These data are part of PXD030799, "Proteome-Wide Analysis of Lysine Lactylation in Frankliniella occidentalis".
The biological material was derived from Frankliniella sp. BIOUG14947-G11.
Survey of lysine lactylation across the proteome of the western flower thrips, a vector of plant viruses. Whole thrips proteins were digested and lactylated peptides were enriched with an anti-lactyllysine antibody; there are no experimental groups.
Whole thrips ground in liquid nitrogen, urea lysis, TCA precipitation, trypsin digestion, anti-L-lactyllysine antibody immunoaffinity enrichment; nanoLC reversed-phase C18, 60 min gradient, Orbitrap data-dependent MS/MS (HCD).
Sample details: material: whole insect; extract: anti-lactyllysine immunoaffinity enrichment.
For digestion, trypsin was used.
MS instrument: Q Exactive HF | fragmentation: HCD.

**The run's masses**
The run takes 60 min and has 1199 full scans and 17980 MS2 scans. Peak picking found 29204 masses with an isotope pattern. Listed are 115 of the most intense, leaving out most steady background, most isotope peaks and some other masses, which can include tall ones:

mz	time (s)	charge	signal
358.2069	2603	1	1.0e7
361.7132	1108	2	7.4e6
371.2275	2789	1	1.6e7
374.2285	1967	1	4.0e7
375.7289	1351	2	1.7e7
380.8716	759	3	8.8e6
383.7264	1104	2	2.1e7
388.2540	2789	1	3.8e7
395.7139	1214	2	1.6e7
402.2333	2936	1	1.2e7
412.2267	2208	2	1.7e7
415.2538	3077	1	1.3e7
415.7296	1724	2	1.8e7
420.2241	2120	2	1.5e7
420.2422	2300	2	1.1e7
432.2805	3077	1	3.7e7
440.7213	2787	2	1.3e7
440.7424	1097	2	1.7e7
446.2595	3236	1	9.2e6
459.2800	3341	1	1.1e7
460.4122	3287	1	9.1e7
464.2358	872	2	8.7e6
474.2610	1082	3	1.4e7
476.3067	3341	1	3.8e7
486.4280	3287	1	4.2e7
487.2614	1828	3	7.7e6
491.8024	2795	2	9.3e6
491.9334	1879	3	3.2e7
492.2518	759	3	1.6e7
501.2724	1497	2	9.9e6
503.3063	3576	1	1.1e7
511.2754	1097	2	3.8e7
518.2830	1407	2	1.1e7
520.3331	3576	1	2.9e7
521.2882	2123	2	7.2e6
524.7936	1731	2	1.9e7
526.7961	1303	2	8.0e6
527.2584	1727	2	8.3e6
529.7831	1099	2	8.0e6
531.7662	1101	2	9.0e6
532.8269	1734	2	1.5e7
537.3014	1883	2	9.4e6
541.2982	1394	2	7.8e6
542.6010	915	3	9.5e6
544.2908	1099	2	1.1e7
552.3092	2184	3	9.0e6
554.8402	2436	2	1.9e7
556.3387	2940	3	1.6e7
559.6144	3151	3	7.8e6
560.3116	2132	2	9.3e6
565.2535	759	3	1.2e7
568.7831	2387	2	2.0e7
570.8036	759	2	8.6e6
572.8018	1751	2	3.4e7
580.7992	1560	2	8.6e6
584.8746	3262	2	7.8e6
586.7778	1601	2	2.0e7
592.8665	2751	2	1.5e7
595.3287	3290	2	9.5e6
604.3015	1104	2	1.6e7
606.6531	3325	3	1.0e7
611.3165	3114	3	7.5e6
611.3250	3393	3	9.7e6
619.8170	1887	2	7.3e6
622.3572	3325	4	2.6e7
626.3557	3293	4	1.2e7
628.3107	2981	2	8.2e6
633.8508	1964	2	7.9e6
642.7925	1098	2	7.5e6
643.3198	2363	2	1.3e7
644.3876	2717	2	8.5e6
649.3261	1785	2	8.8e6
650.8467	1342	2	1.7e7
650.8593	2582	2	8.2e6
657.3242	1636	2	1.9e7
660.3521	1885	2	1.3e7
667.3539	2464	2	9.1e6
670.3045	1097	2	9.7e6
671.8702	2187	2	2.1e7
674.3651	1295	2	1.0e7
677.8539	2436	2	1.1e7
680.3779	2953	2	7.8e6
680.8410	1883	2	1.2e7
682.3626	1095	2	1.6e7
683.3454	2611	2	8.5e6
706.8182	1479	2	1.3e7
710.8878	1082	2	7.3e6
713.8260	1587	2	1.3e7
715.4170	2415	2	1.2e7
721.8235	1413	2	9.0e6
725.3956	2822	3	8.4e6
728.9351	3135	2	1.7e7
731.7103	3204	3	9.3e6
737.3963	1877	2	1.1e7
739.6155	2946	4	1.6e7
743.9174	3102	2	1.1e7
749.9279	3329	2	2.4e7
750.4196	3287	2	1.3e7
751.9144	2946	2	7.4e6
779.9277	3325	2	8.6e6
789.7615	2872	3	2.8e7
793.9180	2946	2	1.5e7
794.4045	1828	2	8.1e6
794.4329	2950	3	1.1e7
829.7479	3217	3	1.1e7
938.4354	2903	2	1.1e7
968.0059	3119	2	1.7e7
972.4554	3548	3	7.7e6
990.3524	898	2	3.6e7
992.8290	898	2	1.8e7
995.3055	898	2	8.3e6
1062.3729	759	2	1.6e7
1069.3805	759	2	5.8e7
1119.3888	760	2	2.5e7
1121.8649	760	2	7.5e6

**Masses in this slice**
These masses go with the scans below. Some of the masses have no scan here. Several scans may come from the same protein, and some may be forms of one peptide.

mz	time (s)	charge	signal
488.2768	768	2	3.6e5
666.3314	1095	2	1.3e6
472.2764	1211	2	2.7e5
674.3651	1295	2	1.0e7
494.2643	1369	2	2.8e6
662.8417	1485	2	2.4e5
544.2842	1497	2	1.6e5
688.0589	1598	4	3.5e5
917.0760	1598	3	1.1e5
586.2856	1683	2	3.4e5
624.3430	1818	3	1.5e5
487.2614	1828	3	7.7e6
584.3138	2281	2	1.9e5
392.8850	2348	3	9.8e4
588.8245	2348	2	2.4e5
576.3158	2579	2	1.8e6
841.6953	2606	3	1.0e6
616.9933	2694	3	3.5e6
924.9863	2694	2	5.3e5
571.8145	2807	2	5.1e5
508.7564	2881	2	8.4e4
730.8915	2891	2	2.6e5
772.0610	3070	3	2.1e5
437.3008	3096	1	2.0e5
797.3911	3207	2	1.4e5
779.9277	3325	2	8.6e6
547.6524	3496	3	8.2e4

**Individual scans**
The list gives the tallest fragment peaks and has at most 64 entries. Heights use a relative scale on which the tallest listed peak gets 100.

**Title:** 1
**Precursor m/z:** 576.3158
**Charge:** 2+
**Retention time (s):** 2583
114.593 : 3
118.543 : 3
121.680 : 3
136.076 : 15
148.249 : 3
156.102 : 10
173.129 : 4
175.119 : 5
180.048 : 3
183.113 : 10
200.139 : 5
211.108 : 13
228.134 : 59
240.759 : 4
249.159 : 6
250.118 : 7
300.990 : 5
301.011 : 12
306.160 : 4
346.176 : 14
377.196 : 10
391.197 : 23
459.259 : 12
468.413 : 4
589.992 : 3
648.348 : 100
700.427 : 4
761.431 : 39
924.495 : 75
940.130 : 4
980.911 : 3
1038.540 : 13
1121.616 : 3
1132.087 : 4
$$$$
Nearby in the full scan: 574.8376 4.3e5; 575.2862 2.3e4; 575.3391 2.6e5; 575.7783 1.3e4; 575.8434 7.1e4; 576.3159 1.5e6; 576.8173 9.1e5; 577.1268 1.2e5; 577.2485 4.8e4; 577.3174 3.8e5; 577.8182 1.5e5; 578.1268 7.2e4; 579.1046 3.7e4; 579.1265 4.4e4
Best hit: LNYIAK[+72.0211]AMR [strong, 90%]
Source protein: Allergen Cr-PI-like (LOC113204018, A0A6J1S6G5, Frankliniella occidentalis)
Peak assignments: immonium Y at 136.076 | y1 at 175.119 | a2 at 200.139 | b2-NH3 at 211.108 | b2 at 228.134 | y2 at 306.160 | y3 at 377.196 | b3 at 391.197 | y5 at 648.348 | y6 at 761.431 | y7 at 924.495 | y8 at 1038.540

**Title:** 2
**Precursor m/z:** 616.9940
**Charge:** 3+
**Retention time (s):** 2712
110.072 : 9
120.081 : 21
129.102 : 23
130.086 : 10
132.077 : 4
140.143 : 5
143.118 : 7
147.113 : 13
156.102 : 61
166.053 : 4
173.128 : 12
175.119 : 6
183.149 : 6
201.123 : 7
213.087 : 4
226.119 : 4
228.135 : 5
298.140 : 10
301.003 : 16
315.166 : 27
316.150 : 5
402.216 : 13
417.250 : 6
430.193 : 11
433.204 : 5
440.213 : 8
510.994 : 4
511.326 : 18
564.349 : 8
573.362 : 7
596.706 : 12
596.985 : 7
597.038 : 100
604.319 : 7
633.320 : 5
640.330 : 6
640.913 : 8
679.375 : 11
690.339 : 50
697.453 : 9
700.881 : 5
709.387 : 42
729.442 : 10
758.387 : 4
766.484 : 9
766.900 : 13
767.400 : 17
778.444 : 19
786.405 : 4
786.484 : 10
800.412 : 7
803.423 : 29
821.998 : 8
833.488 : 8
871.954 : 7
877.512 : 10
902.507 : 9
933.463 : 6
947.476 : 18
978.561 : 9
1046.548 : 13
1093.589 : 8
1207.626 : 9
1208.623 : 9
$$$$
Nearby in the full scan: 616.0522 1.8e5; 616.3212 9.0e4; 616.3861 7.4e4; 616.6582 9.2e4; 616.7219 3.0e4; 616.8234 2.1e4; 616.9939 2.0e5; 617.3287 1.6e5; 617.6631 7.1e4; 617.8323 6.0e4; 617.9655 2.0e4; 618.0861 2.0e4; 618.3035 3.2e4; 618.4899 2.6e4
Best hit: IKDAIDSGFVLGK[+72.0211]DGNK [weak, 40%]
Source protein: Allergen Cr-PI-like (LOC113204018, A0A6J1S6G5, Frankliniella occidentalis), if the peptide is right
Peak assignments: immonium F at 120.081 | y1-H2O at 129.102 | y1-NH3 at 130.086 | y1 at 147.113 | int. IDS-H2O at 298.140 | int. KDA at 315.166 | int. IDS at 316.150 | y7^2 at 402.216 | int. GFVL at 417.250 | int. GK[+72.0211]DG at 430.193 | y4 at 433.204 | y5 at 633.320 | y6 at 690.339 | y7-NH3 at 786.405 | b8 at 800.412 | y7 at 803.423 | b9 at 947.476 | b10 at 1046.548

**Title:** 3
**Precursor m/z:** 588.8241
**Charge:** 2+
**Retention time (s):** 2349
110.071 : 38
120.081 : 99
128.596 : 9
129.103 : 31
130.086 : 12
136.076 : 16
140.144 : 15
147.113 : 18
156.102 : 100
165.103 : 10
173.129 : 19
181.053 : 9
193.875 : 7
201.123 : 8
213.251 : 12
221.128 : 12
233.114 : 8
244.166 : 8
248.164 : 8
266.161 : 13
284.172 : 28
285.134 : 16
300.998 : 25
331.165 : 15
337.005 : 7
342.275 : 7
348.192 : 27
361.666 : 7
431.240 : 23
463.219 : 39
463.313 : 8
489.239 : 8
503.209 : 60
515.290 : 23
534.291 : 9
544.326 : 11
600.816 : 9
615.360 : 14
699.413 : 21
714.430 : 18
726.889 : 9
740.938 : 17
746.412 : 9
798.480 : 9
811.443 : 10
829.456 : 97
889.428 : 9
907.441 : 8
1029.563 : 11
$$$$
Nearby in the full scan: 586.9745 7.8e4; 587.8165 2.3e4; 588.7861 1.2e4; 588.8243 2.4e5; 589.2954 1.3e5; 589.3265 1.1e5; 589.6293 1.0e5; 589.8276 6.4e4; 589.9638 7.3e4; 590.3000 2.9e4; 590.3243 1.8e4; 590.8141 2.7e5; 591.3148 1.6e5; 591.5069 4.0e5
Best hit: FK[+72.0211]DVAIFHK [strong, 90%]
Source protein: Allergen Cr-PI-like (LOC113204018, A0A6J1S6G5, Frankliniella occidentalis)
Peak assignments: immonium H at 110.071 | immonium F at 120.081 | y1-H2O at 129.103 | y1-NH3 at 130.086 | y1 at 147.113 | y2-H2O at 266.161 | y2 at 284.172 | int. FH at 285.134 | b2-NH3 at 331.165 | b2 at 348.192 | y3 at 431.240 | b3 at 463.219 | y8^2 at 515.290 | y4 at 544.326 | y5 at 615.360 | y6 at 714.430 | b6 at 746.412 | y7-H2O at 811.443 | y7 at 829.456 | y8 at 1029.563

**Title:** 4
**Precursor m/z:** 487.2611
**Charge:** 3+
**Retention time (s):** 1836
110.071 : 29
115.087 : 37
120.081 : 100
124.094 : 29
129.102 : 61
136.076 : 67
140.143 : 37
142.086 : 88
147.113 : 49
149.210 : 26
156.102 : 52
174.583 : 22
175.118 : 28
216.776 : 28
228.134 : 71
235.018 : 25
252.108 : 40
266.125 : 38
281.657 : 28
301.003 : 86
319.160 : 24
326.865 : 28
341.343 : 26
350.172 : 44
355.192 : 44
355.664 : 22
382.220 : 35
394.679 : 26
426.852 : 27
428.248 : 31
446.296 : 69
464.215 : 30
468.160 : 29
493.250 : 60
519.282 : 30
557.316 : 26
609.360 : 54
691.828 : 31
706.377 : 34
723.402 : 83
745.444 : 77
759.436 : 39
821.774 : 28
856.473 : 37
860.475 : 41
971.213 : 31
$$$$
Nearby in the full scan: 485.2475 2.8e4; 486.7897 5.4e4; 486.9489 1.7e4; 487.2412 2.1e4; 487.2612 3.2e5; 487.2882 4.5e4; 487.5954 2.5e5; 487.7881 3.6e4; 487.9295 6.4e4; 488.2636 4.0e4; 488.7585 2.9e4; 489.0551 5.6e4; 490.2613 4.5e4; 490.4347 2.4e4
Best hit: LNHQPFNYK[+58.0055]IK [moderate, 75%]
Source protein: Allergen Cr-PI-like (LOC113204018, A0A6J1S6G5, Frankliniella occidentalis), if the peptide is right
Peak assignments: immonium H at 110.071 | immonium F at 120.081 | y1-H2O at 129.102 | immonium Y at 136.076 | y1 at 147.113 | b2 at 228.134 | y3 at 446.296 | int. NYK[+58.0055] at 464.215 | b4 at 493.250 | y4 at 609.360 | y5-NH3 at 706.377 | y5 at 723.402

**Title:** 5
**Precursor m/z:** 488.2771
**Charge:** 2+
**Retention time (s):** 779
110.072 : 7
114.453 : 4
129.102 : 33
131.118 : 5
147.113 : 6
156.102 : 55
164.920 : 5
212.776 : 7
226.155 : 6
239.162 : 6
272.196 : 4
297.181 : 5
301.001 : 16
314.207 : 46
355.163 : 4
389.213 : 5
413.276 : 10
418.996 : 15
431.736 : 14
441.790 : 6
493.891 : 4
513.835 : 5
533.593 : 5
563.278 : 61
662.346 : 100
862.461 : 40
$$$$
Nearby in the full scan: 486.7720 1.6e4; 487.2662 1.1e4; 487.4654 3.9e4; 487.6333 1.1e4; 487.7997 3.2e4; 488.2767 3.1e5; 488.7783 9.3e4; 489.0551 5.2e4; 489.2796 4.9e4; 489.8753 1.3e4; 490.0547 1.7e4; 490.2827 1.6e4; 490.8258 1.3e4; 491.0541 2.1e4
Best hit: IK[+72.0211]VSSNQK [moderate, 75%]
Source protein: Allergen Cr-PI-like (LOC113204018, A0A6J1S6G5, Frankliniella occidentalis), if the peptide is right
Peak assignments: y1-H2O at 129.102 | y1 at 147.113 | b2-NH3 at 297.181 | b2 at 314.207 | y3 at 389.213 | b3 at 413.276 | y7^2 at 431.736 | y5 at 563.278 | y6 at 662.346 | y7 at 862.461

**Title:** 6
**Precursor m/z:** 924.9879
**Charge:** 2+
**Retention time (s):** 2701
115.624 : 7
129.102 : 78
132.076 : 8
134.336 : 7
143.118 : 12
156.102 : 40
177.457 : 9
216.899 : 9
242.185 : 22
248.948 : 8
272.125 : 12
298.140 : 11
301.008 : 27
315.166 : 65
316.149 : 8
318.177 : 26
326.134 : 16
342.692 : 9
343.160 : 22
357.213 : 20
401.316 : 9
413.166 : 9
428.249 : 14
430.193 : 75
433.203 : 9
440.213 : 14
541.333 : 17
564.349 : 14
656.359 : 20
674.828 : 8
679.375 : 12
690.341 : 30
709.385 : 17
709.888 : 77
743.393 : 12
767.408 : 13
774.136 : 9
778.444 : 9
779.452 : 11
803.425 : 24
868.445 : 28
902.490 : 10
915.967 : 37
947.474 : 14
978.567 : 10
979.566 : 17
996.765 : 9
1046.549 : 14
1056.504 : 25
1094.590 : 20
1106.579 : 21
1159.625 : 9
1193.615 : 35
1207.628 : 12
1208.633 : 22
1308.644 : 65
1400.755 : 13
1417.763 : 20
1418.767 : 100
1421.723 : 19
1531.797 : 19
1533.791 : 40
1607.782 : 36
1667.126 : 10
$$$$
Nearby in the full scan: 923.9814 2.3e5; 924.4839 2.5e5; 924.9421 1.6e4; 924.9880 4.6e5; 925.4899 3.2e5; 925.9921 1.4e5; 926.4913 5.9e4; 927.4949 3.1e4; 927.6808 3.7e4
Best hit: IKDAIDSGFVLGK[+72.0211]DGNK [moderate, 70%]
Source protein: Allergen Cr-PI-like (LOC113204018, A0A6J1S6G5, Frankliniella occidentalis), if the peptide is right
Peak assignments: y1-H2O at 129.102 | b2 at 242.185 | int. IDS-H2O at 298.140 | int. KDA at 315.166 | int. IDS at 316.149 | y3 at 318.177 | b3 at 357.213 | b4 at 428.249 | int. GK[+72.0211]DG at 430.193 | y4 at 433.203 | b5 at 541.333 | b6 at 656.359 | y6 at 690.341 | b7 at 743.393 | y7 at 803.425 | y16^2 at 868.445 | y8 at 902.490 | b9 at 947.474 | b10 at 1046.549 | y10 at 1106.579 | b11 at 1159.625 | y11 at 1193.615 | y12 at 1308.644 | y13 at 1421.723 | b14 at 1531.797 | y15 at 1607.782

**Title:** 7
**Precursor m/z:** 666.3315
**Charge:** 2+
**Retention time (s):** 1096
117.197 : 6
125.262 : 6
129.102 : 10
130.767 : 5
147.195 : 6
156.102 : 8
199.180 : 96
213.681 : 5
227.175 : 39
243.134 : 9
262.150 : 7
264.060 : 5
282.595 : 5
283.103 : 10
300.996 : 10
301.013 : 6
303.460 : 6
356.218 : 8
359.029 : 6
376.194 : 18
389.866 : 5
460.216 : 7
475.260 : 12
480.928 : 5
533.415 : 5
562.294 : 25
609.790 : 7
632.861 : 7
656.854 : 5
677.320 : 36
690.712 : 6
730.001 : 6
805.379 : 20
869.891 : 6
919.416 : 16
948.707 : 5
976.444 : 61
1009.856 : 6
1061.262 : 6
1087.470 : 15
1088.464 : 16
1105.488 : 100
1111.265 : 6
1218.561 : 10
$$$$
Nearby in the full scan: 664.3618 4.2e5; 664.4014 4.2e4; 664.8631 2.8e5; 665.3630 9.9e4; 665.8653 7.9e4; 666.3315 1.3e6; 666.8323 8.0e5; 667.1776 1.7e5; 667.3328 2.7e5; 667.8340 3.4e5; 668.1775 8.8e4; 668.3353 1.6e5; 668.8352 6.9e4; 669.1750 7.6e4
Best hit: IIEGNQDSVNSR [very strong, 99%]
Source protein: Allergen Cr-PI-like (LOC113204018, A0A6J1S6G5, Frankliniella occidentalis)
Peak assignments: a2 at 199.180 | b2 at 227.175 | int. IE at 243.134 | y2 at 262.150 | b3 at 356.218 | y3 at 376.194 | y8^2 at 460.216 | y4 at 475.260 | y5 at 562.294 | y11^2 at 609.790 | y6 at 677.320 | y7 at 805.379 | y8 at 919.416 | y9 at 976.444 | y10-H2O at 1087.470 | y10-NH3 at 1088.464 | y10 at 1105.488 | y11 at 1218.561

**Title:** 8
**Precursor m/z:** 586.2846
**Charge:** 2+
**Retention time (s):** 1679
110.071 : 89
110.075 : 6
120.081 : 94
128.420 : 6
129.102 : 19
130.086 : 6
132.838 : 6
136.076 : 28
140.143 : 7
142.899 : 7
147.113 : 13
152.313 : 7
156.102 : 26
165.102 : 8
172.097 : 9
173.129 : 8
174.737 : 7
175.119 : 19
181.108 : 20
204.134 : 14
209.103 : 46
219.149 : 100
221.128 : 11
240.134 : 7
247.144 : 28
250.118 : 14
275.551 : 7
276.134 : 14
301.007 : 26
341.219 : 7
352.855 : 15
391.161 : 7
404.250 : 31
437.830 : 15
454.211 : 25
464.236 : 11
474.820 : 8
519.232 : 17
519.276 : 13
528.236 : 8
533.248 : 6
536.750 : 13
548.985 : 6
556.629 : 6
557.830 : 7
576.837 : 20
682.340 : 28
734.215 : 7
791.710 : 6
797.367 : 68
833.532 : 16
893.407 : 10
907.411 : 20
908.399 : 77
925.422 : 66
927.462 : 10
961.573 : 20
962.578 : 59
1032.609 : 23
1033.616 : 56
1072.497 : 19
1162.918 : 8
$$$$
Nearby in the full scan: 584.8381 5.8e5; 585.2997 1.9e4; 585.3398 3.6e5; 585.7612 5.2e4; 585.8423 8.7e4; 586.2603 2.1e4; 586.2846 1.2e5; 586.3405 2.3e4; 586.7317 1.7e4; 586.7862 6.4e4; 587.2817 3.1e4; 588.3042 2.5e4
Best hit: VFQDYDK[+72.0211]GK [strong, 90%]
Source protein: Troponin C, isoallergen Bla g 6.0101 (LOC113206744, A0A9C6TYL8, Frankliniella occidentalis)
Peak assignments: immonium F at 120.081 | y1-H2O at 129.102 | y1-NH3 at 130.086 | immonium Y at 136.076 | y1 at 147.113 | y2 at 204.134 | a2 at 219.149 | b2 at 247.144 | int. FQ at 276.134 | int. FQD at 391.161 | y3 at 404.250 | y7-H2O^2 at 454.211 | y4 at 519.276 | y8-NH3^2 at 528.236 | y8^2 at 536.750 | y5 at 682.340 | y6 at 797.367 | y7-H2O at 907.411 | y7-NH3 at 908.399 | y7 at 925.422 | y8 at 1072.497

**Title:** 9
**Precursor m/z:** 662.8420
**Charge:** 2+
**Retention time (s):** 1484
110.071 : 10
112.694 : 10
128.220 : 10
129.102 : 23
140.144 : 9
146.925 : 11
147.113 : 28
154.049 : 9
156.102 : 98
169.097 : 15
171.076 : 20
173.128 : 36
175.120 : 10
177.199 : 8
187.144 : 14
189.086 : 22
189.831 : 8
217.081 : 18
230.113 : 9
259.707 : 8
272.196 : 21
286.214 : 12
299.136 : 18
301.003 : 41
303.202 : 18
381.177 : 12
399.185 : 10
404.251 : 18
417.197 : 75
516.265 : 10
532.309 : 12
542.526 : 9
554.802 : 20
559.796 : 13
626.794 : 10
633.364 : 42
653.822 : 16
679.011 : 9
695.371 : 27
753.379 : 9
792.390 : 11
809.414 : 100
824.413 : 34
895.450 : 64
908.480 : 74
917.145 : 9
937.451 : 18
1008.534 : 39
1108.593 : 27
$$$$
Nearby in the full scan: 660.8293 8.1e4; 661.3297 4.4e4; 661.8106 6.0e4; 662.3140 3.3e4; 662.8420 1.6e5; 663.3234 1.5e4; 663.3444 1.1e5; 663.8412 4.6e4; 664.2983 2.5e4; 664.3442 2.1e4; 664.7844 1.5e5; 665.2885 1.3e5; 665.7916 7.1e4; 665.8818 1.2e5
Best hit: SEK[+72.0211]VNYQTGVK [strong, 90%]
Source protein: Allergen Cr-PI-like (LOC113204018, A0A6J1S6G5, Frankliniella occidentalis)
Peak assignments: y1-H2O at 129.102 | y1 at 147.113 | a2 at 189.086 | b2 at 217.081 | int. QT at 230.113 | y3 at 303.202 | b3-H2O at 399.185 | y4 at 404.251 | b3 at 417.197 | b4 at 516.265 | y5 at 532.309 | y9^2 at 554.802 | y6 at 695.371 | y7-NH3 at 792.390 | y7 at 809.414 | y8 at 908.480 | y9 at 1108.593

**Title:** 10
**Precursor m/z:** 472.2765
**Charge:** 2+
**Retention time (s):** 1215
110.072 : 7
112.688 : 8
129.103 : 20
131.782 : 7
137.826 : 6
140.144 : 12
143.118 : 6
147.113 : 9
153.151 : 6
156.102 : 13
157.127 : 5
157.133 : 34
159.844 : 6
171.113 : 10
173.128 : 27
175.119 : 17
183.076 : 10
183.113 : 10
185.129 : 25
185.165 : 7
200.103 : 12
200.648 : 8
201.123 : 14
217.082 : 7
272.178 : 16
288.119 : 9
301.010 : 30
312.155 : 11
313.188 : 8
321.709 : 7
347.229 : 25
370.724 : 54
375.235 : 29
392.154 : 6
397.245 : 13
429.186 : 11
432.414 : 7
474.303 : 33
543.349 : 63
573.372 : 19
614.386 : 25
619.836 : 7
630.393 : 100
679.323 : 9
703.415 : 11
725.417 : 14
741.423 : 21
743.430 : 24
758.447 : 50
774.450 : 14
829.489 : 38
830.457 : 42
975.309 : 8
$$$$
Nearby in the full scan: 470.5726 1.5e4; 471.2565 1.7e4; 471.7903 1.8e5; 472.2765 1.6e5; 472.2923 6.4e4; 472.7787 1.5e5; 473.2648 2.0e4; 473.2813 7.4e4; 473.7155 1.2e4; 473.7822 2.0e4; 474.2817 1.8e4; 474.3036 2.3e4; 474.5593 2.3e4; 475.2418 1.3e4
Best hit: LSEAPVK[+72.0211]K [strong, 90%]
Source protein: Proline dehydrogenase (LOC113201921, A0A9C6UF27, Frankliniella occidentalis)
Peak assignments: y1-H2O at 129.103 | y1 at 147.113 | a2 at 173.128 | b2-H2O at 183.113 | b2 at 201.123 | y4^2 at 272.178 | int. SEA at 288.119 | b3-H2O at 312.155 | y2 at 347.229 | int. PVK[+72.0211] at 397.245 | y4 at 543.349 | y5 at 614.386 | y6-H2O at 725.417 | y6 at 743.430 | y7 at 830.457

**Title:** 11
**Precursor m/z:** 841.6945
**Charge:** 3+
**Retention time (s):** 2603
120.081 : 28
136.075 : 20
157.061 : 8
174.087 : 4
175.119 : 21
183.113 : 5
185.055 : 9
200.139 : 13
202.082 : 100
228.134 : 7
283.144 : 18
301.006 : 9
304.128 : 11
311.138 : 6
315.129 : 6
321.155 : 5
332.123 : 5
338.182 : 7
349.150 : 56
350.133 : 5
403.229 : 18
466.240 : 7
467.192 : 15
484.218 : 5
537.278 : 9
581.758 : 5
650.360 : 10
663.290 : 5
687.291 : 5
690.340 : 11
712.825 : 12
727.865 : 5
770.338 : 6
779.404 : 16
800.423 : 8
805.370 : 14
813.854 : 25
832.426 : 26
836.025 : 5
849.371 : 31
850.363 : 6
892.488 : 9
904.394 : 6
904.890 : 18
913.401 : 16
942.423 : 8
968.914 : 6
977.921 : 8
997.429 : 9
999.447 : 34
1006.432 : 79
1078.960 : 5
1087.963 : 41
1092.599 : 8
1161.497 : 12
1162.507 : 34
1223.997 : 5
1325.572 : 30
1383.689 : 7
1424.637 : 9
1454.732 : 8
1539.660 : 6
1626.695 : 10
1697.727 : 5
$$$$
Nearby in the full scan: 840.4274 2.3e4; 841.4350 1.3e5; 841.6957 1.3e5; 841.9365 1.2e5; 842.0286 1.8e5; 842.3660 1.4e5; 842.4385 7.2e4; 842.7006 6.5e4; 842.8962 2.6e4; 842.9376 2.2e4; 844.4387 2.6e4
Best hit: SNFYGEQASDVYYGHDTADLDR [very strong, 99%]
Source protein: Allergen Cr-PI-like (LOC113204018, A0A6J1S6G5, Frankliniella occidentalis)
Peak assignments: immonium F at 120.081 | immonium Y at 136.075 | a2 at 174.087 | y1 at 175.119 | b2-NH3 at 185.055 | b2 at 202.082 | int. FY-CO at 283.144 | int. FY at 311.138 | int. GEQ at 315.129 | a3 at 321.155 | b3-NH3 at 332.123 | b3 at 349.150 | int. YGE at 350.133 | y3 at 403.229 | y10^2 at 581.758 | y11^2 at 663.290 | y6 at 690.340 | y12^2 at 712.825 | y13^2 at 770.338 | y7 at 805.370 | y14^2 at 813.854 | precursor-NH3^3 at 836.025 | y15^2 at 849.371 | y16-H2O^2 at 904.394 | y16-NH3^2 at 904.890 | y16^2 at 913.401 | y8 at 942.423 | y17-H2O^2 at 968.914 | y17^2 at 977.921 | y18-H2O^2 at 997.429 | y9 at 999.447 | y18^2 at 1006.432 | y19-H2O^2 at 1078.960 | y19^2 at 1087.963 | y20^2 at 1161.497 | y10 at 1162.507 | y11 at 1325.572 | y12 at 1424.637 | y13 at 1539.660 | y14 at 1626.695 | y15 at 1697.727

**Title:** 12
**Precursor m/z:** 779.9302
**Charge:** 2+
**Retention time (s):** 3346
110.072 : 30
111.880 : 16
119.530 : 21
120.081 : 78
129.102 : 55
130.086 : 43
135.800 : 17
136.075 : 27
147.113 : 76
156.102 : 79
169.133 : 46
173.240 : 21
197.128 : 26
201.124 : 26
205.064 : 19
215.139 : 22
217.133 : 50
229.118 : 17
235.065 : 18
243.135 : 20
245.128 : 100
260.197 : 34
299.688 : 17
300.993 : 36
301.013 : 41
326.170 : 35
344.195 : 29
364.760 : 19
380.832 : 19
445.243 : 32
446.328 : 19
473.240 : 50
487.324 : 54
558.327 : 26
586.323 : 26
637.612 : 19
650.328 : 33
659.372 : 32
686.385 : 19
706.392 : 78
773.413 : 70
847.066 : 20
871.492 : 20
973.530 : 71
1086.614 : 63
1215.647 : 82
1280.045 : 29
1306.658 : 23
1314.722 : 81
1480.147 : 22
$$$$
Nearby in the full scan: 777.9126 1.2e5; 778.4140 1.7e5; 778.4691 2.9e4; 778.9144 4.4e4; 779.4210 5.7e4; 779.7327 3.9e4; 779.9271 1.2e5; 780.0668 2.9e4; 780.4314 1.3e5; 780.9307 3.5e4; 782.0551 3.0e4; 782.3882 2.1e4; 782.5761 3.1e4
Best hit: FPVELK[+72.0211]NGDNLIK [strong, 90%]
Source protein: Allergen Cr-PI-like (LOC113204018, A0A6J1S6G5, Frankliniella occidentalis)
Peak assignments: immonium F at 120.081 | y1-H2O at 129.102 | y1-NH3 at 130.086 | y1 at 147.113 | int. PV-CO at 169.133 | int. PV at 197.128 | int. VE-CO at 201.124 | int. EL-CO at 215.139 | a2 at 217.133 | int. VE at 229.118 | int. EL at 243.135 | b2 at 245.128 | y2 at 260.197 | int. PVE at 326.170 | b3 at 344.195 | a4 at 445.243 | b4 at 473.240 | y4 at 487.324 | a5 at 558.327 | b5 at 586.323 | b11^2 at 650.328 | y6 at 659.372 | y12^2 at 706.392 | y7 at 773.413 | y8 at 973.530 | y9 at 1086.614 | y10 at 1215.647 | y11 at 1314.722

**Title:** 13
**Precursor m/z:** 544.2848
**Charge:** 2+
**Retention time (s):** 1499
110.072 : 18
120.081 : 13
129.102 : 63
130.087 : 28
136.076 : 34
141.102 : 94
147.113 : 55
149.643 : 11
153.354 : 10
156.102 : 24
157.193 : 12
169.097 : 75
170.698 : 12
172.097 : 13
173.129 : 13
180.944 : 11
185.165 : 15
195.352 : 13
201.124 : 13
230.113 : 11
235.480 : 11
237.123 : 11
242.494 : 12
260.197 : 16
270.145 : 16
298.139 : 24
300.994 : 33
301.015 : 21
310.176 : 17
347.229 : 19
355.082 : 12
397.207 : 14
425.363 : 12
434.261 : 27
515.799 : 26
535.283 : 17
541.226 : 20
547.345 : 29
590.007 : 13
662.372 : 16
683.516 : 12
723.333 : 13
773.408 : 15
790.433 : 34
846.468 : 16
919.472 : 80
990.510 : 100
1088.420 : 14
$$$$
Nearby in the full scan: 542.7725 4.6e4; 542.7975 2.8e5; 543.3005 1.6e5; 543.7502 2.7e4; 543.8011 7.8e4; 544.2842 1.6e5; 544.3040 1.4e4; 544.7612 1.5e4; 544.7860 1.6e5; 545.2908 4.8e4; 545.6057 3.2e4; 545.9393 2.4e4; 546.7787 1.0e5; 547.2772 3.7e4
Best hit: PAEQDISSIK [very strong, 99%]
Source protein: Allergen Cr-PI-like (LOC113204018, A0A6J1S6G5, Frankliniella occidentalis)
Peak assignments: y1-H2O at 129.102 | y1-NH3 at 130.087 | a2 at 141.102 | y1 at 147.113 | b2 at 169.097 | int. IS-CO at 173.129 | int. IS at 201.124 | y2 at 260.197 | a3 at 270.145 | b3 at 298.139 | y3 at 347.229 | y4 at 434.261 | precursor-H2O^2 at 535.283 | b5 at 541.226 | y5 at 547.345 | y6 at 662.372 | b7-H2O at 723.333 | y7-NH3 at 773.408 | y7 at 790.433 | y8 at 919.472 | y9 at 990.510

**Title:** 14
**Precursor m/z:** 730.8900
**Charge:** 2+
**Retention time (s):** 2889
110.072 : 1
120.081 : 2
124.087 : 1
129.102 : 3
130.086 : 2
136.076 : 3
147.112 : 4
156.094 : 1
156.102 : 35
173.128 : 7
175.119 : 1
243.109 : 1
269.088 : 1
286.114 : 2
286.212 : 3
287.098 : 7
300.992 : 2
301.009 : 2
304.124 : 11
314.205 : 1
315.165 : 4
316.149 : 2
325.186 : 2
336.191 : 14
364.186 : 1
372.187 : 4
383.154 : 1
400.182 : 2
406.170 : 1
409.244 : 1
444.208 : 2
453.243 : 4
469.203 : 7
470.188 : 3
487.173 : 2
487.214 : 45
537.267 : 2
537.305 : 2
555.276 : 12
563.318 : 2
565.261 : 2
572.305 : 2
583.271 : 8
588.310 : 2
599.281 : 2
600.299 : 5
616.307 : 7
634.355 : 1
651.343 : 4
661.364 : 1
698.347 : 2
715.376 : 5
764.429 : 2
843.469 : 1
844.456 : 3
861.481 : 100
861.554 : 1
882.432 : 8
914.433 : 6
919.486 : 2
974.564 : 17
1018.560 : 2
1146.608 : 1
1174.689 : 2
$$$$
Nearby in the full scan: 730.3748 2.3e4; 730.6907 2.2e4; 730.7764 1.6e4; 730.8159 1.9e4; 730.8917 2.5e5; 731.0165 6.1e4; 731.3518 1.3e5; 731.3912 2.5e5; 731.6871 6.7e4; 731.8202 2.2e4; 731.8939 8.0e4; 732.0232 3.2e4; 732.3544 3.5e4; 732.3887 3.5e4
Best hit: DGNK[+72.0211]IPINQYVK [strong, 90%]
Source protein: Allergen Cr-PI-like (LOC113204018, A0A6J1S6G5, Frankliniella occidentalis)
Peak assignments: y1-H2O at 129.102 | y1-NH3 at 130.086 | immonium Y at 136.076 | y1 at 147.112 | int. NQ at 243.109 | b3-H2O at 269.088 | int. K[+72.0211]I-CO at 286.212 | b3 at 287.098 | int. K[+72.0211]I at 314.205 | int. NK[+72.0211] at 315.165 | int. PIN at 325.186 | int. GNK[+72.0211] at 372.187 | int. NQY at 406.170 | y3 at 409.244 | int. PINQ at 453.243 | b4-H2O at 469.203 | b4-NH3 at 470.188 | b4 at 487.214 | y4 at 537.305 | a5 at 572.305 | b5-NH3 at 583.271 | b5 at 600.299 | int. PINQY at 616.307 | y5 at 651.343 | int. PINQYV at 715.376 | y6 at 764.429 | y7-NH3 at 844.456 | y7 at 861.481 | y8 at 974.564 | y9 at 1174.689

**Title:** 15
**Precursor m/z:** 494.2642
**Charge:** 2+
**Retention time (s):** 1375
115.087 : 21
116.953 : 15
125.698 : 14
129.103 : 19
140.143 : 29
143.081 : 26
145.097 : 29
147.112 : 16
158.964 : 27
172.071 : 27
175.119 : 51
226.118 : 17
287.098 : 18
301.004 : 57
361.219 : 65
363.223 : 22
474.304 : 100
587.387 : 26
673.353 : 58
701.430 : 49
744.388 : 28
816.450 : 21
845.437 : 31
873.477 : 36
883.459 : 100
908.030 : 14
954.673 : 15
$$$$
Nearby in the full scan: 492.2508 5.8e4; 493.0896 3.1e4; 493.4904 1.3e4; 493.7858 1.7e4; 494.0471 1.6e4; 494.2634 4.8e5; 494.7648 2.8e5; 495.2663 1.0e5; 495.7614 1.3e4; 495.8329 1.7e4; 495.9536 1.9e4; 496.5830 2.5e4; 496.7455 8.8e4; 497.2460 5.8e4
Best hit: NGDNLIK[+58.0055]R [moderate, 75%]
Source protein: Allergen Cr-PI-like (LOC113204018, A0A6J1S6G5, Frankliniella occidentalis), if the peptide is right
Peak assignments: b2 at 172.071 | y1 at 175.119 | b3 at 287.098 | y2 at 361.219 | y3 at 474.304 | y4 at 587.387 | y5 at 701.430 | y6 at 816.450 | y7 at 873.477

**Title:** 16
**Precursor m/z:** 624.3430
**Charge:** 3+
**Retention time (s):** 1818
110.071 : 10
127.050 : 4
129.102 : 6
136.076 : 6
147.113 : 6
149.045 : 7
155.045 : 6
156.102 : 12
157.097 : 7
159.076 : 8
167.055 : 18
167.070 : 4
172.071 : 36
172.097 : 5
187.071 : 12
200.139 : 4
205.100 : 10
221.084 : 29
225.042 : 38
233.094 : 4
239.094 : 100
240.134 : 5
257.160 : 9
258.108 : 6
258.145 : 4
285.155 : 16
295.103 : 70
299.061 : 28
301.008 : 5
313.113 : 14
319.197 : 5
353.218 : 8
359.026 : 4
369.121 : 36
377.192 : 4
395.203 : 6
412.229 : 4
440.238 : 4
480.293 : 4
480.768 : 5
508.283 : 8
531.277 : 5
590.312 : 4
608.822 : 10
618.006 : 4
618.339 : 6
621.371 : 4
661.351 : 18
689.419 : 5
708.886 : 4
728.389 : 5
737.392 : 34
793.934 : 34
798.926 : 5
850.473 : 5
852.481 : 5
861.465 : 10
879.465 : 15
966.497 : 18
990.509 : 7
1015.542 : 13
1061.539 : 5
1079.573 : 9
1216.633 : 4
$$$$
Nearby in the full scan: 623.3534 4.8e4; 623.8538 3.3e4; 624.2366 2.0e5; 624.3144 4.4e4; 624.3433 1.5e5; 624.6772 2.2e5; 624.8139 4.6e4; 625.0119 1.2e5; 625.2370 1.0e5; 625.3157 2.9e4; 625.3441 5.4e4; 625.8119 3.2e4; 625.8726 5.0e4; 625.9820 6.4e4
Best hit: GNIIGK[+72.0211]HISPEQLHQK [strong, 90%]
Source protein: Proline dehydrogenase (LOC113201921, A0A9C6UF27, Frankliniella occidentalis)
Peak assignments: immonium H at 110.071 | y1-H2O at 129.102 | y1 at 147.113 | b2-NH3 at 155.045 | b2 at 172.071 | a3 at 257.160 | y2-NH3 at 258.145 | b3 at 285.155 | y3-NH3 at 395.203 | y3 at 412.229 | y7^2 at 440.238 | y4-NH3 at 508.283 | y10^2 at 608.822 | precursor-H2O^3 at 618.339 | y11^2 at 708.886 | y12-H2O^2 at 728.389 | y12^2 at 737.392 | y13^2 at 793.934 | b14^2 at 798.926 | y14^2 at 850.473 | y7 at 879.465 | y8 at 966.497 | y9 at 1079.573 | y10 at 1216.633

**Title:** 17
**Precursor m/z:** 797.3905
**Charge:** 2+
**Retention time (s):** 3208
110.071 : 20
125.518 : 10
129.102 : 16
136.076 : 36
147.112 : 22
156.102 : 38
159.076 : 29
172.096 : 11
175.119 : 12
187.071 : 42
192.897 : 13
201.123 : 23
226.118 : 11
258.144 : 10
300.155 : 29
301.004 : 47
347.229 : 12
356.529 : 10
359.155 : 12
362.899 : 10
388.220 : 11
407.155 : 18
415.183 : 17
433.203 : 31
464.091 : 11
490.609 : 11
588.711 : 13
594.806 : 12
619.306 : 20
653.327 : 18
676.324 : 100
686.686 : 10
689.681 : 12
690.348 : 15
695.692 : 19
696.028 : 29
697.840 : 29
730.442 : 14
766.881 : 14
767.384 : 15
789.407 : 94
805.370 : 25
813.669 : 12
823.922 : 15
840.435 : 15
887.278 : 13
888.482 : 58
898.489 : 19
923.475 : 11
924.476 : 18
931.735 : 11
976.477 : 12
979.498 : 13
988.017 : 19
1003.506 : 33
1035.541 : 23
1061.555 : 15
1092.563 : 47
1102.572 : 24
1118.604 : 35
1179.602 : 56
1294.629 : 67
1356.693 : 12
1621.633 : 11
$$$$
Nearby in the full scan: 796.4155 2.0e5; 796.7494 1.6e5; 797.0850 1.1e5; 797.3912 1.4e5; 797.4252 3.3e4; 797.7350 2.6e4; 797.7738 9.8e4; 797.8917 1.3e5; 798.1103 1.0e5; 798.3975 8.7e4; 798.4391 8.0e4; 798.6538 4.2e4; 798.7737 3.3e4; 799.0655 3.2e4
Best hit: DAIDSGFVLGK[+58.0055]DGNK [moderate, 75%]
Source protein: Allergen Cr-PI-like (LOC113204018, A0A6J1S6G5, Frankliniella occidentalis), if the peptide is right
Peak assignments: y1-H2O at 129.102 | y1 at 147.112 | a2 at 159.076 | b2 at 187.071 | b3 at 300.155 | int. GK[+58.0055]D at 359.155 | int. DSGF at 407.155 | b4 at 415.183 | y4 at 433.203 | y5 at 619.306 | y6 at 676.324 | y7 at 789.407 | b8 at 805.370 | y8 at 888.482 | y9 at 1035.541 | y10 at 1092.563 | y11 at 1179.602 | y12 at 1294.629

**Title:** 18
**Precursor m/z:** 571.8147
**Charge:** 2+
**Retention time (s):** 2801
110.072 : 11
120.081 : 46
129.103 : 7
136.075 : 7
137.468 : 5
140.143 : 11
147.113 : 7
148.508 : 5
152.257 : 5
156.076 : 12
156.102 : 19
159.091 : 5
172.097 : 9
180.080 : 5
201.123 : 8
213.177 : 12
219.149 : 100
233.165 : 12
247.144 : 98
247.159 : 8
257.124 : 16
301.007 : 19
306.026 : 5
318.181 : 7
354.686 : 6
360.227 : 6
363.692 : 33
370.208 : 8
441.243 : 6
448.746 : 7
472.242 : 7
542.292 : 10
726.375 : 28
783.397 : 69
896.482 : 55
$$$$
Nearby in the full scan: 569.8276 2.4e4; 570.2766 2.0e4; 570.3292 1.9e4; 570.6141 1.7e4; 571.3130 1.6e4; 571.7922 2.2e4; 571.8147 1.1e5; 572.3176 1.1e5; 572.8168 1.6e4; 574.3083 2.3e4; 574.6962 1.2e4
Best hit: VFLGPSTALTH [very strong, 99%]
Source protein: Allergen Cr-PI-like (LOC113204018, A0A6J1S6G5, Frankliniella occidentalis)
Peak assignments: immonium H at 110.072 | immonium F at 120.081 | y1 at 156.076 | a2 at 219.149 | b2 at 247.144 | y2 at 257.124 | int. FLG at 318.181 | y7-H2O^2 at 354.686 | b3 at 360.227 | y7^2 at 363.692 | y3 at 370.208 | y4 at 441.243 | y9^2 at 448.746 | y5 at 542.292 | y7 at 726.375 | y8 at 783.397 | y9 at 896.482

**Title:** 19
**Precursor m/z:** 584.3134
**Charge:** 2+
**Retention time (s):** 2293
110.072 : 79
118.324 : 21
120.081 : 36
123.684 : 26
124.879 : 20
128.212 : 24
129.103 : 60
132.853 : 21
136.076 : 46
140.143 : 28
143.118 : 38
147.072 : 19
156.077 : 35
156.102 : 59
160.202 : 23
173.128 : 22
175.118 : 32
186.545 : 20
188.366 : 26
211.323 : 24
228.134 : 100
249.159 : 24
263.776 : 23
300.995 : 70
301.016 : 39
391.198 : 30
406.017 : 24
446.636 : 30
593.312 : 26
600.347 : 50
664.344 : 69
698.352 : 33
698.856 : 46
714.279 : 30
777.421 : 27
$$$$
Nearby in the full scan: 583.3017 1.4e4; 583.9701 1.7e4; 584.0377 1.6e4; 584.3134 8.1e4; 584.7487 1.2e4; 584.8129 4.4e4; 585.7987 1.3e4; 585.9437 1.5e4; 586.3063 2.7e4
Relative to scan 1, the neutral mass is about 16.00 Da heavier. Shared peaks include scan 1's b2, b3 and y1. Moved by the same mass: that scan's y5 to 664.344, y6 to 777.421.
Best hit: LNYIAK[+72.0211]AM[+15.9949]R [strong, 90%]
Source protein: Allergen Cr-PI-like (LOC113204018, A0A6J1S6G5, Frankliniella occidentalis)
Peak assignments: immonium Y at 136.076 | y1 at 175.118 | b2 at 228.134 | b3 at 391.198 | y4 at 593.312 | y5-CH4SO at 600.347 | y5 at 664.344 | y6 at 777.421

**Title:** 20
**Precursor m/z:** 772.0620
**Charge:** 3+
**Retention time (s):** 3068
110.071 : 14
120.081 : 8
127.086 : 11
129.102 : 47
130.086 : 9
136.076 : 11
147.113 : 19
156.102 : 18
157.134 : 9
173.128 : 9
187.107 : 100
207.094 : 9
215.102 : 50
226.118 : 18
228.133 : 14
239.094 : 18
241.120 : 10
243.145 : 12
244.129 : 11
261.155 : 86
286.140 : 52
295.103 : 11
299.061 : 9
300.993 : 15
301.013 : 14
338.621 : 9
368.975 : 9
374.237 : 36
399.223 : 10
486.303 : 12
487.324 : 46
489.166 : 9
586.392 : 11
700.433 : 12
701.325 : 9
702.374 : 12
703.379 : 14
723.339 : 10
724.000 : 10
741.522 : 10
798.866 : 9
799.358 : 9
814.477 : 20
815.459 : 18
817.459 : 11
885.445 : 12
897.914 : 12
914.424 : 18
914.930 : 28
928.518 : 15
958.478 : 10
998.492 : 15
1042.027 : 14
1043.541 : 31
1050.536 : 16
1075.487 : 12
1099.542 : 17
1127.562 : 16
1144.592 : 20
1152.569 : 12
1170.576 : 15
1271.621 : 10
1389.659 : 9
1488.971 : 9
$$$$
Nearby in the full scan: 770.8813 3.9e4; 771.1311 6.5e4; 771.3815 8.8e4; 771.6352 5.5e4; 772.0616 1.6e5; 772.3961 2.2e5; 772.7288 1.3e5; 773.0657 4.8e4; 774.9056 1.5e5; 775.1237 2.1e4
Best hit: DVAIFHK[+72.0211]DTATDNNNVLINK [strong, 90%]
Source protein: Allergen Cr-PI-like (LOC113204018, A0A6J1S6G5, Frankliniella occidentalis)
Peak assignments: immonium H at 110.071 | immonium F at 120.081 | y1-H2O at 129.102 | y1-NH3 at 130.086 | y1 at 147.113 | a2 at 187.107 | b2 at 215.102 | int. IN at 228.133 | y2-H2O at 243.145 | y2-NH3 at 244.129 | y2 at 261.155 | b3 at 286.140 | y3 at 374.237 | b4 at 399.223 | y4 at 487.324 | y5 at 586.392 | y6 at 700.433 | b14-H2O^2 at 798.866 | b14-NH3^2 at 799.358 | y7 at 814.477 | b16^2 at 914.424 | b16^2+i at 914.930 | y8 at 928.518 | y16^2 at 958.478 | b8 at 998.492 | y18-NH3^2 at 1042.027 | y9 at 1043.541 | y18^2 at 1050.536 | b9 at 1099.542 | y10-NH3 at 1127.562 | y10 at 1144.592 | b10-H2O at 1152.569 | b10 at 1170.576 | b11 at 1271.621

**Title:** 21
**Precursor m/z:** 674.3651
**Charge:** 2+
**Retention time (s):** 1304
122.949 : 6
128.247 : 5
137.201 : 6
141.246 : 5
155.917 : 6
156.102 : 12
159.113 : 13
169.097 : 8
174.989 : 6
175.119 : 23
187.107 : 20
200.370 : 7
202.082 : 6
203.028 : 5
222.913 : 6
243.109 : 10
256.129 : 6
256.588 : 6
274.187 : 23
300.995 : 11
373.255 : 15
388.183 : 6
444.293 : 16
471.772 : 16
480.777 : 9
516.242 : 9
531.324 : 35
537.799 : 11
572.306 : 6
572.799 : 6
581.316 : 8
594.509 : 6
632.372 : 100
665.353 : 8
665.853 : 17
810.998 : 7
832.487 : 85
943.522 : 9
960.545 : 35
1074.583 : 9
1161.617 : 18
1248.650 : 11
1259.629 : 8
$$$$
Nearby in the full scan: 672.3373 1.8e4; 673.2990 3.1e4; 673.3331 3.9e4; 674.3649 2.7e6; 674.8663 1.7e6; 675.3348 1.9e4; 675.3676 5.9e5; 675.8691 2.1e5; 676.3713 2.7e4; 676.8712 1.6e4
Best hit: VSSNQK[+72.0211]TSAVVR [strong, 90%]
Source protein: Allergen Cr-PI-like (LOC113204018, A0A6J1S6G5, Frankliniella occidentalis)
Peak assignments: a2 at 159.113 | b2-H2O at 169.097 | y1 at 175.119 | b2 at 187.107 | int. SN at 202.082 | int. NQ at 243.109 | b3-H2O at 256.129 | y2 at 274.187 | y3 at 373.255 | b4 at 388.183 | y4 at 444.293 | y8-H2O^2 at 471.772 | y8^2 at 480.777 | b5 at 516.242 | y5 at 531.324 | y9^2 at 537.799 | y10-H2O^2 at 572.306 | y10-NH3^2 at 572.799 | y10^2 at 581.316 | y6 at 632.372 | precursor-H2O^2 at 665.353 | precursor-NH3^2 at 665.853 | y7 at 832.487 | y8-NH3 at 943.522 | y8 at 960.545 | y9 at 1074.583 | y10 at 1161.617 | y11 at 1248.650

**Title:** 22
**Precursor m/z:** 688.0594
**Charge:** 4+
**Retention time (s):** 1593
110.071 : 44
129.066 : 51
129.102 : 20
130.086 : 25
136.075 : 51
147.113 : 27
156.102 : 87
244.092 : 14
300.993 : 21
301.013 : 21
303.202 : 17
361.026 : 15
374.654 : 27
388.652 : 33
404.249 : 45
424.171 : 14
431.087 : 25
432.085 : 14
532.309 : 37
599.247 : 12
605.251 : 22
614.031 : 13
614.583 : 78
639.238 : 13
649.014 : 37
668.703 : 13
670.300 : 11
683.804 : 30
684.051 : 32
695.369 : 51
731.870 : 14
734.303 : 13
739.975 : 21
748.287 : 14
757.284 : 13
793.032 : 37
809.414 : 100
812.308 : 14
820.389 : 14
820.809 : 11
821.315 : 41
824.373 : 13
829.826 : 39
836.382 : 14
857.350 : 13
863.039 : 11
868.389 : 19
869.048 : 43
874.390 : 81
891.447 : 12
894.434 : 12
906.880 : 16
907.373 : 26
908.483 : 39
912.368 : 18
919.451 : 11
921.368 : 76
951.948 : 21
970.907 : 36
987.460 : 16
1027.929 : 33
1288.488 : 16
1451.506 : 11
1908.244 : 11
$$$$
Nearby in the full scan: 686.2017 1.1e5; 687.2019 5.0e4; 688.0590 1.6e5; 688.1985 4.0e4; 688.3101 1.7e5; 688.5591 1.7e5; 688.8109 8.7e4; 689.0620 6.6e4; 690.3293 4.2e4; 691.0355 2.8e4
Compared with scan 9, this peptide measures about 1424.54 Da heavier. The peaks in common include scan 9's y1, y3, y4, y5, y6, y7 and y8.
Best hit: GADEHEHADYYHSEK[+72.0211]VNYQTGVK [strong, 90%]
Source protein: Allergen Cr-PI-like (LOC113204018, A0A6J1S6G5, Frankliniella occidentalis)
Peak assignments: immonium H at 110.071 | b2 at 129.066 | y1-H2O at 129.102 | y1-NH3 at 130.086 | immonium Y at 136.075 | y1 at 147.113 | b3 at 244.092 | y3 at 303.202 | b7^2 at 388.652 | y4 at 404.249 | b8^2 at 424.171 | y5 at 532.309 | b15^3 at 614.583 | b6 at 639.238 | precursor-NH3^4 at 683.804 | precursor-NH3^4+i at 684.051 | y6 at 695.369 | b18^3 at 739.975 | y19^3 at 793.032 | y7 at 809.414 | b14-H2O^2 at 812.308 | b14^2 at 821.315 | y21^3 at 874.390 | y14^2 at 894.434 | y8 at 908.483 | b15-H2O^2 at 912.368 | b15^2 at 921.368 | y15^2 at 951.948 | b16^2 at 970.907 | y16^2 at 987.460 | b17^2 at 1027.929 | b11 at 1288.488

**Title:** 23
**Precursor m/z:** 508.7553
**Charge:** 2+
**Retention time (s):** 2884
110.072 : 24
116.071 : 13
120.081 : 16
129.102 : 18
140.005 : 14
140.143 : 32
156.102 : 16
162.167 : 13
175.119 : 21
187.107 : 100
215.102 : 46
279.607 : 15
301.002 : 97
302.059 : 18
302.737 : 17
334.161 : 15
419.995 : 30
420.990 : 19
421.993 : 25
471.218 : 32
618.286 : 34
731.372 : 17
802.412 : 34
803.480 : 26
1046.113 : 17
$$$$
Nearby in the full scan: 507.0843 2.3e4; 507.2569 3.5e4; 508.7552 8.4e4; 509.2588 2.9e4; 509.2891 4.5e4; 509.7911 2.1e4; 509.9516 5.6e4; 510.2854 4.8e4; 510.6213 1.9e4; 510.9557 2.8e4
Best hit: DVAIFHK[+72.0211]D [strong, 90%]
Source protein: Allergen Cr-PI-like (LOC113204018, A0A6J1S6G5, Frankliniella occidentalis)
Peak assignments: immonium H at 110.072 | immonium F at 120.081 | a2 at 187.107 | b2 at 215.102 | y2 at 334.161 | y3 at 471.218 | y4 at 618.286 | y5 at 731.372 | y6 at 802.412

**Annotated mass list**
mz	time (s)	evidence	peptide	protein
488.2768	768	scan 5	IK[+72.0211]VSSNQK (uncertain)	Allergen Cr-PI-like (A0A6J1S6G5), if the peptide is right
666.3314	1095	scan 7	IIEGNQDSVNSR	Allergen Cr-PI-like (A0A6J1S6G5)
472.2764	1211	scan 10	LSEAPVK[+72.0211]K	Proline dehydrogenase (A0A9C6UF27)
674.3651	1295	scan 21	VSSNQK[+72.0211]TSAVVR	Allergen Cr-PI-like (A0A6J1S6G5)
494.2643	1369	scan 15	NGDNLIK[+58.0055]R (uncertain)	Allergen Cr-PI-like (A0A6J1S6G5), if the peptide is right
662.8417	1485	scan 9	SEK[+72.0211]VNYQTGVK	Allergen Cr-PI-like (A0A6J1S6G5)
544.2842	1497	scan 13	PAEQDISSIK	Allergen Cr-PI-like (A0A6J1S6G5)
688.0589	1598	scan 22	GADEHEHADYYHSEK[+72.0211]VNYQTGVK	Allergen Cr-PI-like (A0A6J1S6G5)
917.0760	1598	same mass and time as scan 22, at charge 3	GADEHEHADYYHSEK[+72.0211]VNYQTGVK	Allergen Cr-PI-like (A0A6J1S6G5)
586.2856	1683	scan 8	VFQDYDK[+72.0211]GK	Troponin C, isoallergen Bla g 6.0101 (A0A9C6TYL8)
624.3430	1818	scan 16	GNIIGK[+72.0211]HISPEQLHQK	Proline dehydrogenase (A0A9C6UF27)
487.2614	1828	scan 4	LNHQPFNYK[+58.0055]IK (uncertain)	Allergen Cr-PI-like (A0A6J1S6G5), if the peptide is right
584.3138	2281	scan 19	LNYIAK[+72.0211]AM[+15.9949]R	Allergen Cr-PI-like (A0A6J1S6G5)
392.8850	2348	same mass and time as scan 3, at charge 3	FK[+72.0211]DVAIFHK	Allergen Cr-PI-like (A0A6J1S6G5)
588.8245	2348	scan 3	FK[+72.0211]DVAIFHK	Allergen Cr-PI-like (A0A6J1S6G5)
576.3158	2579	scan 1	LNYIAK[+72.0211]AMR	Allergen Cr-PI-like (A0A6J1S6G5)
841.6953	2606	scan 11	SNFYGEQASDVYYGHDTADLDR	Allergen Cr-PI-like (A0A6J1S6G5)
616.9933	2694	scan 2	IKDAIDSGFVLGK[+72.0211]DGNK (only a guess)	Allergen Cr-PI-like (A0A6J1S6G5), if the peptide is right
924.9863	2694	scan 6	IKDAIDSGFVLGK[+72.0211]DGNK (uncertain)	Allergen Cr-PI-like (A0A6J1S6G5), if the peptide is right
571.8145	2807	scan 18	VFLGPSTALTH	Allergen Cr-PI-like (A0A6J1S6G5)
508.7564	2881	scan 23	DVAIFHK[+72.0211]D	Allergen Cr-PI-like (A0A6J1S6G5)
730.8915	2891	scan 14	DGNK[+72.0211]IPINQYVK	Allergen Cr-PI-like (A0A6J1S6G5)
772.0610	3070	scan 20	DVAIFHK[+72.0211]DTATDNNNVLINK	Allergen Cr-PI-like (A0A6J1S6G5)
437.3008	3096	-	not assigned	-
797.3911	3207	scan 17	DAIDSGFVLGK[+58.0055]DGNK (uncertain)	Allergen Cr-PI-like (A0A6J1S6G5), if the peptide is right
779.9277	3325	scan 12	FPVELK[+72.0211]NGDNLIK	Allergen Cr-PI-like (A0A6J1S6G5)
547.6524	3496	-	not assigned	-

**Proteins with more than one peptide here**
- Scans 1, 3, 7, 9, 11, 12, 13, 14, 18, 19, 20, 21, 22 and 23: 13 peptides of Allergen Cr-PI-like (LOC113204018, A0A6J1S6G5, Frankliniella occidentalis). These scans cover residues 305-314, 341-352, 360-371, 480-488, 500-544, 555-567, 632-654 and 692-713 of its 752 residues. Scans 2, 4, 5, 6, 15 and 17 may belong here too.
- Scans 10 and 16: 2 peptides of Proline dehydrogenase (LOC113201921, A0A9C6UF27, Frankliniella occidentalis). These scans cover residues 369-384 and 391-398 of its 711 residues.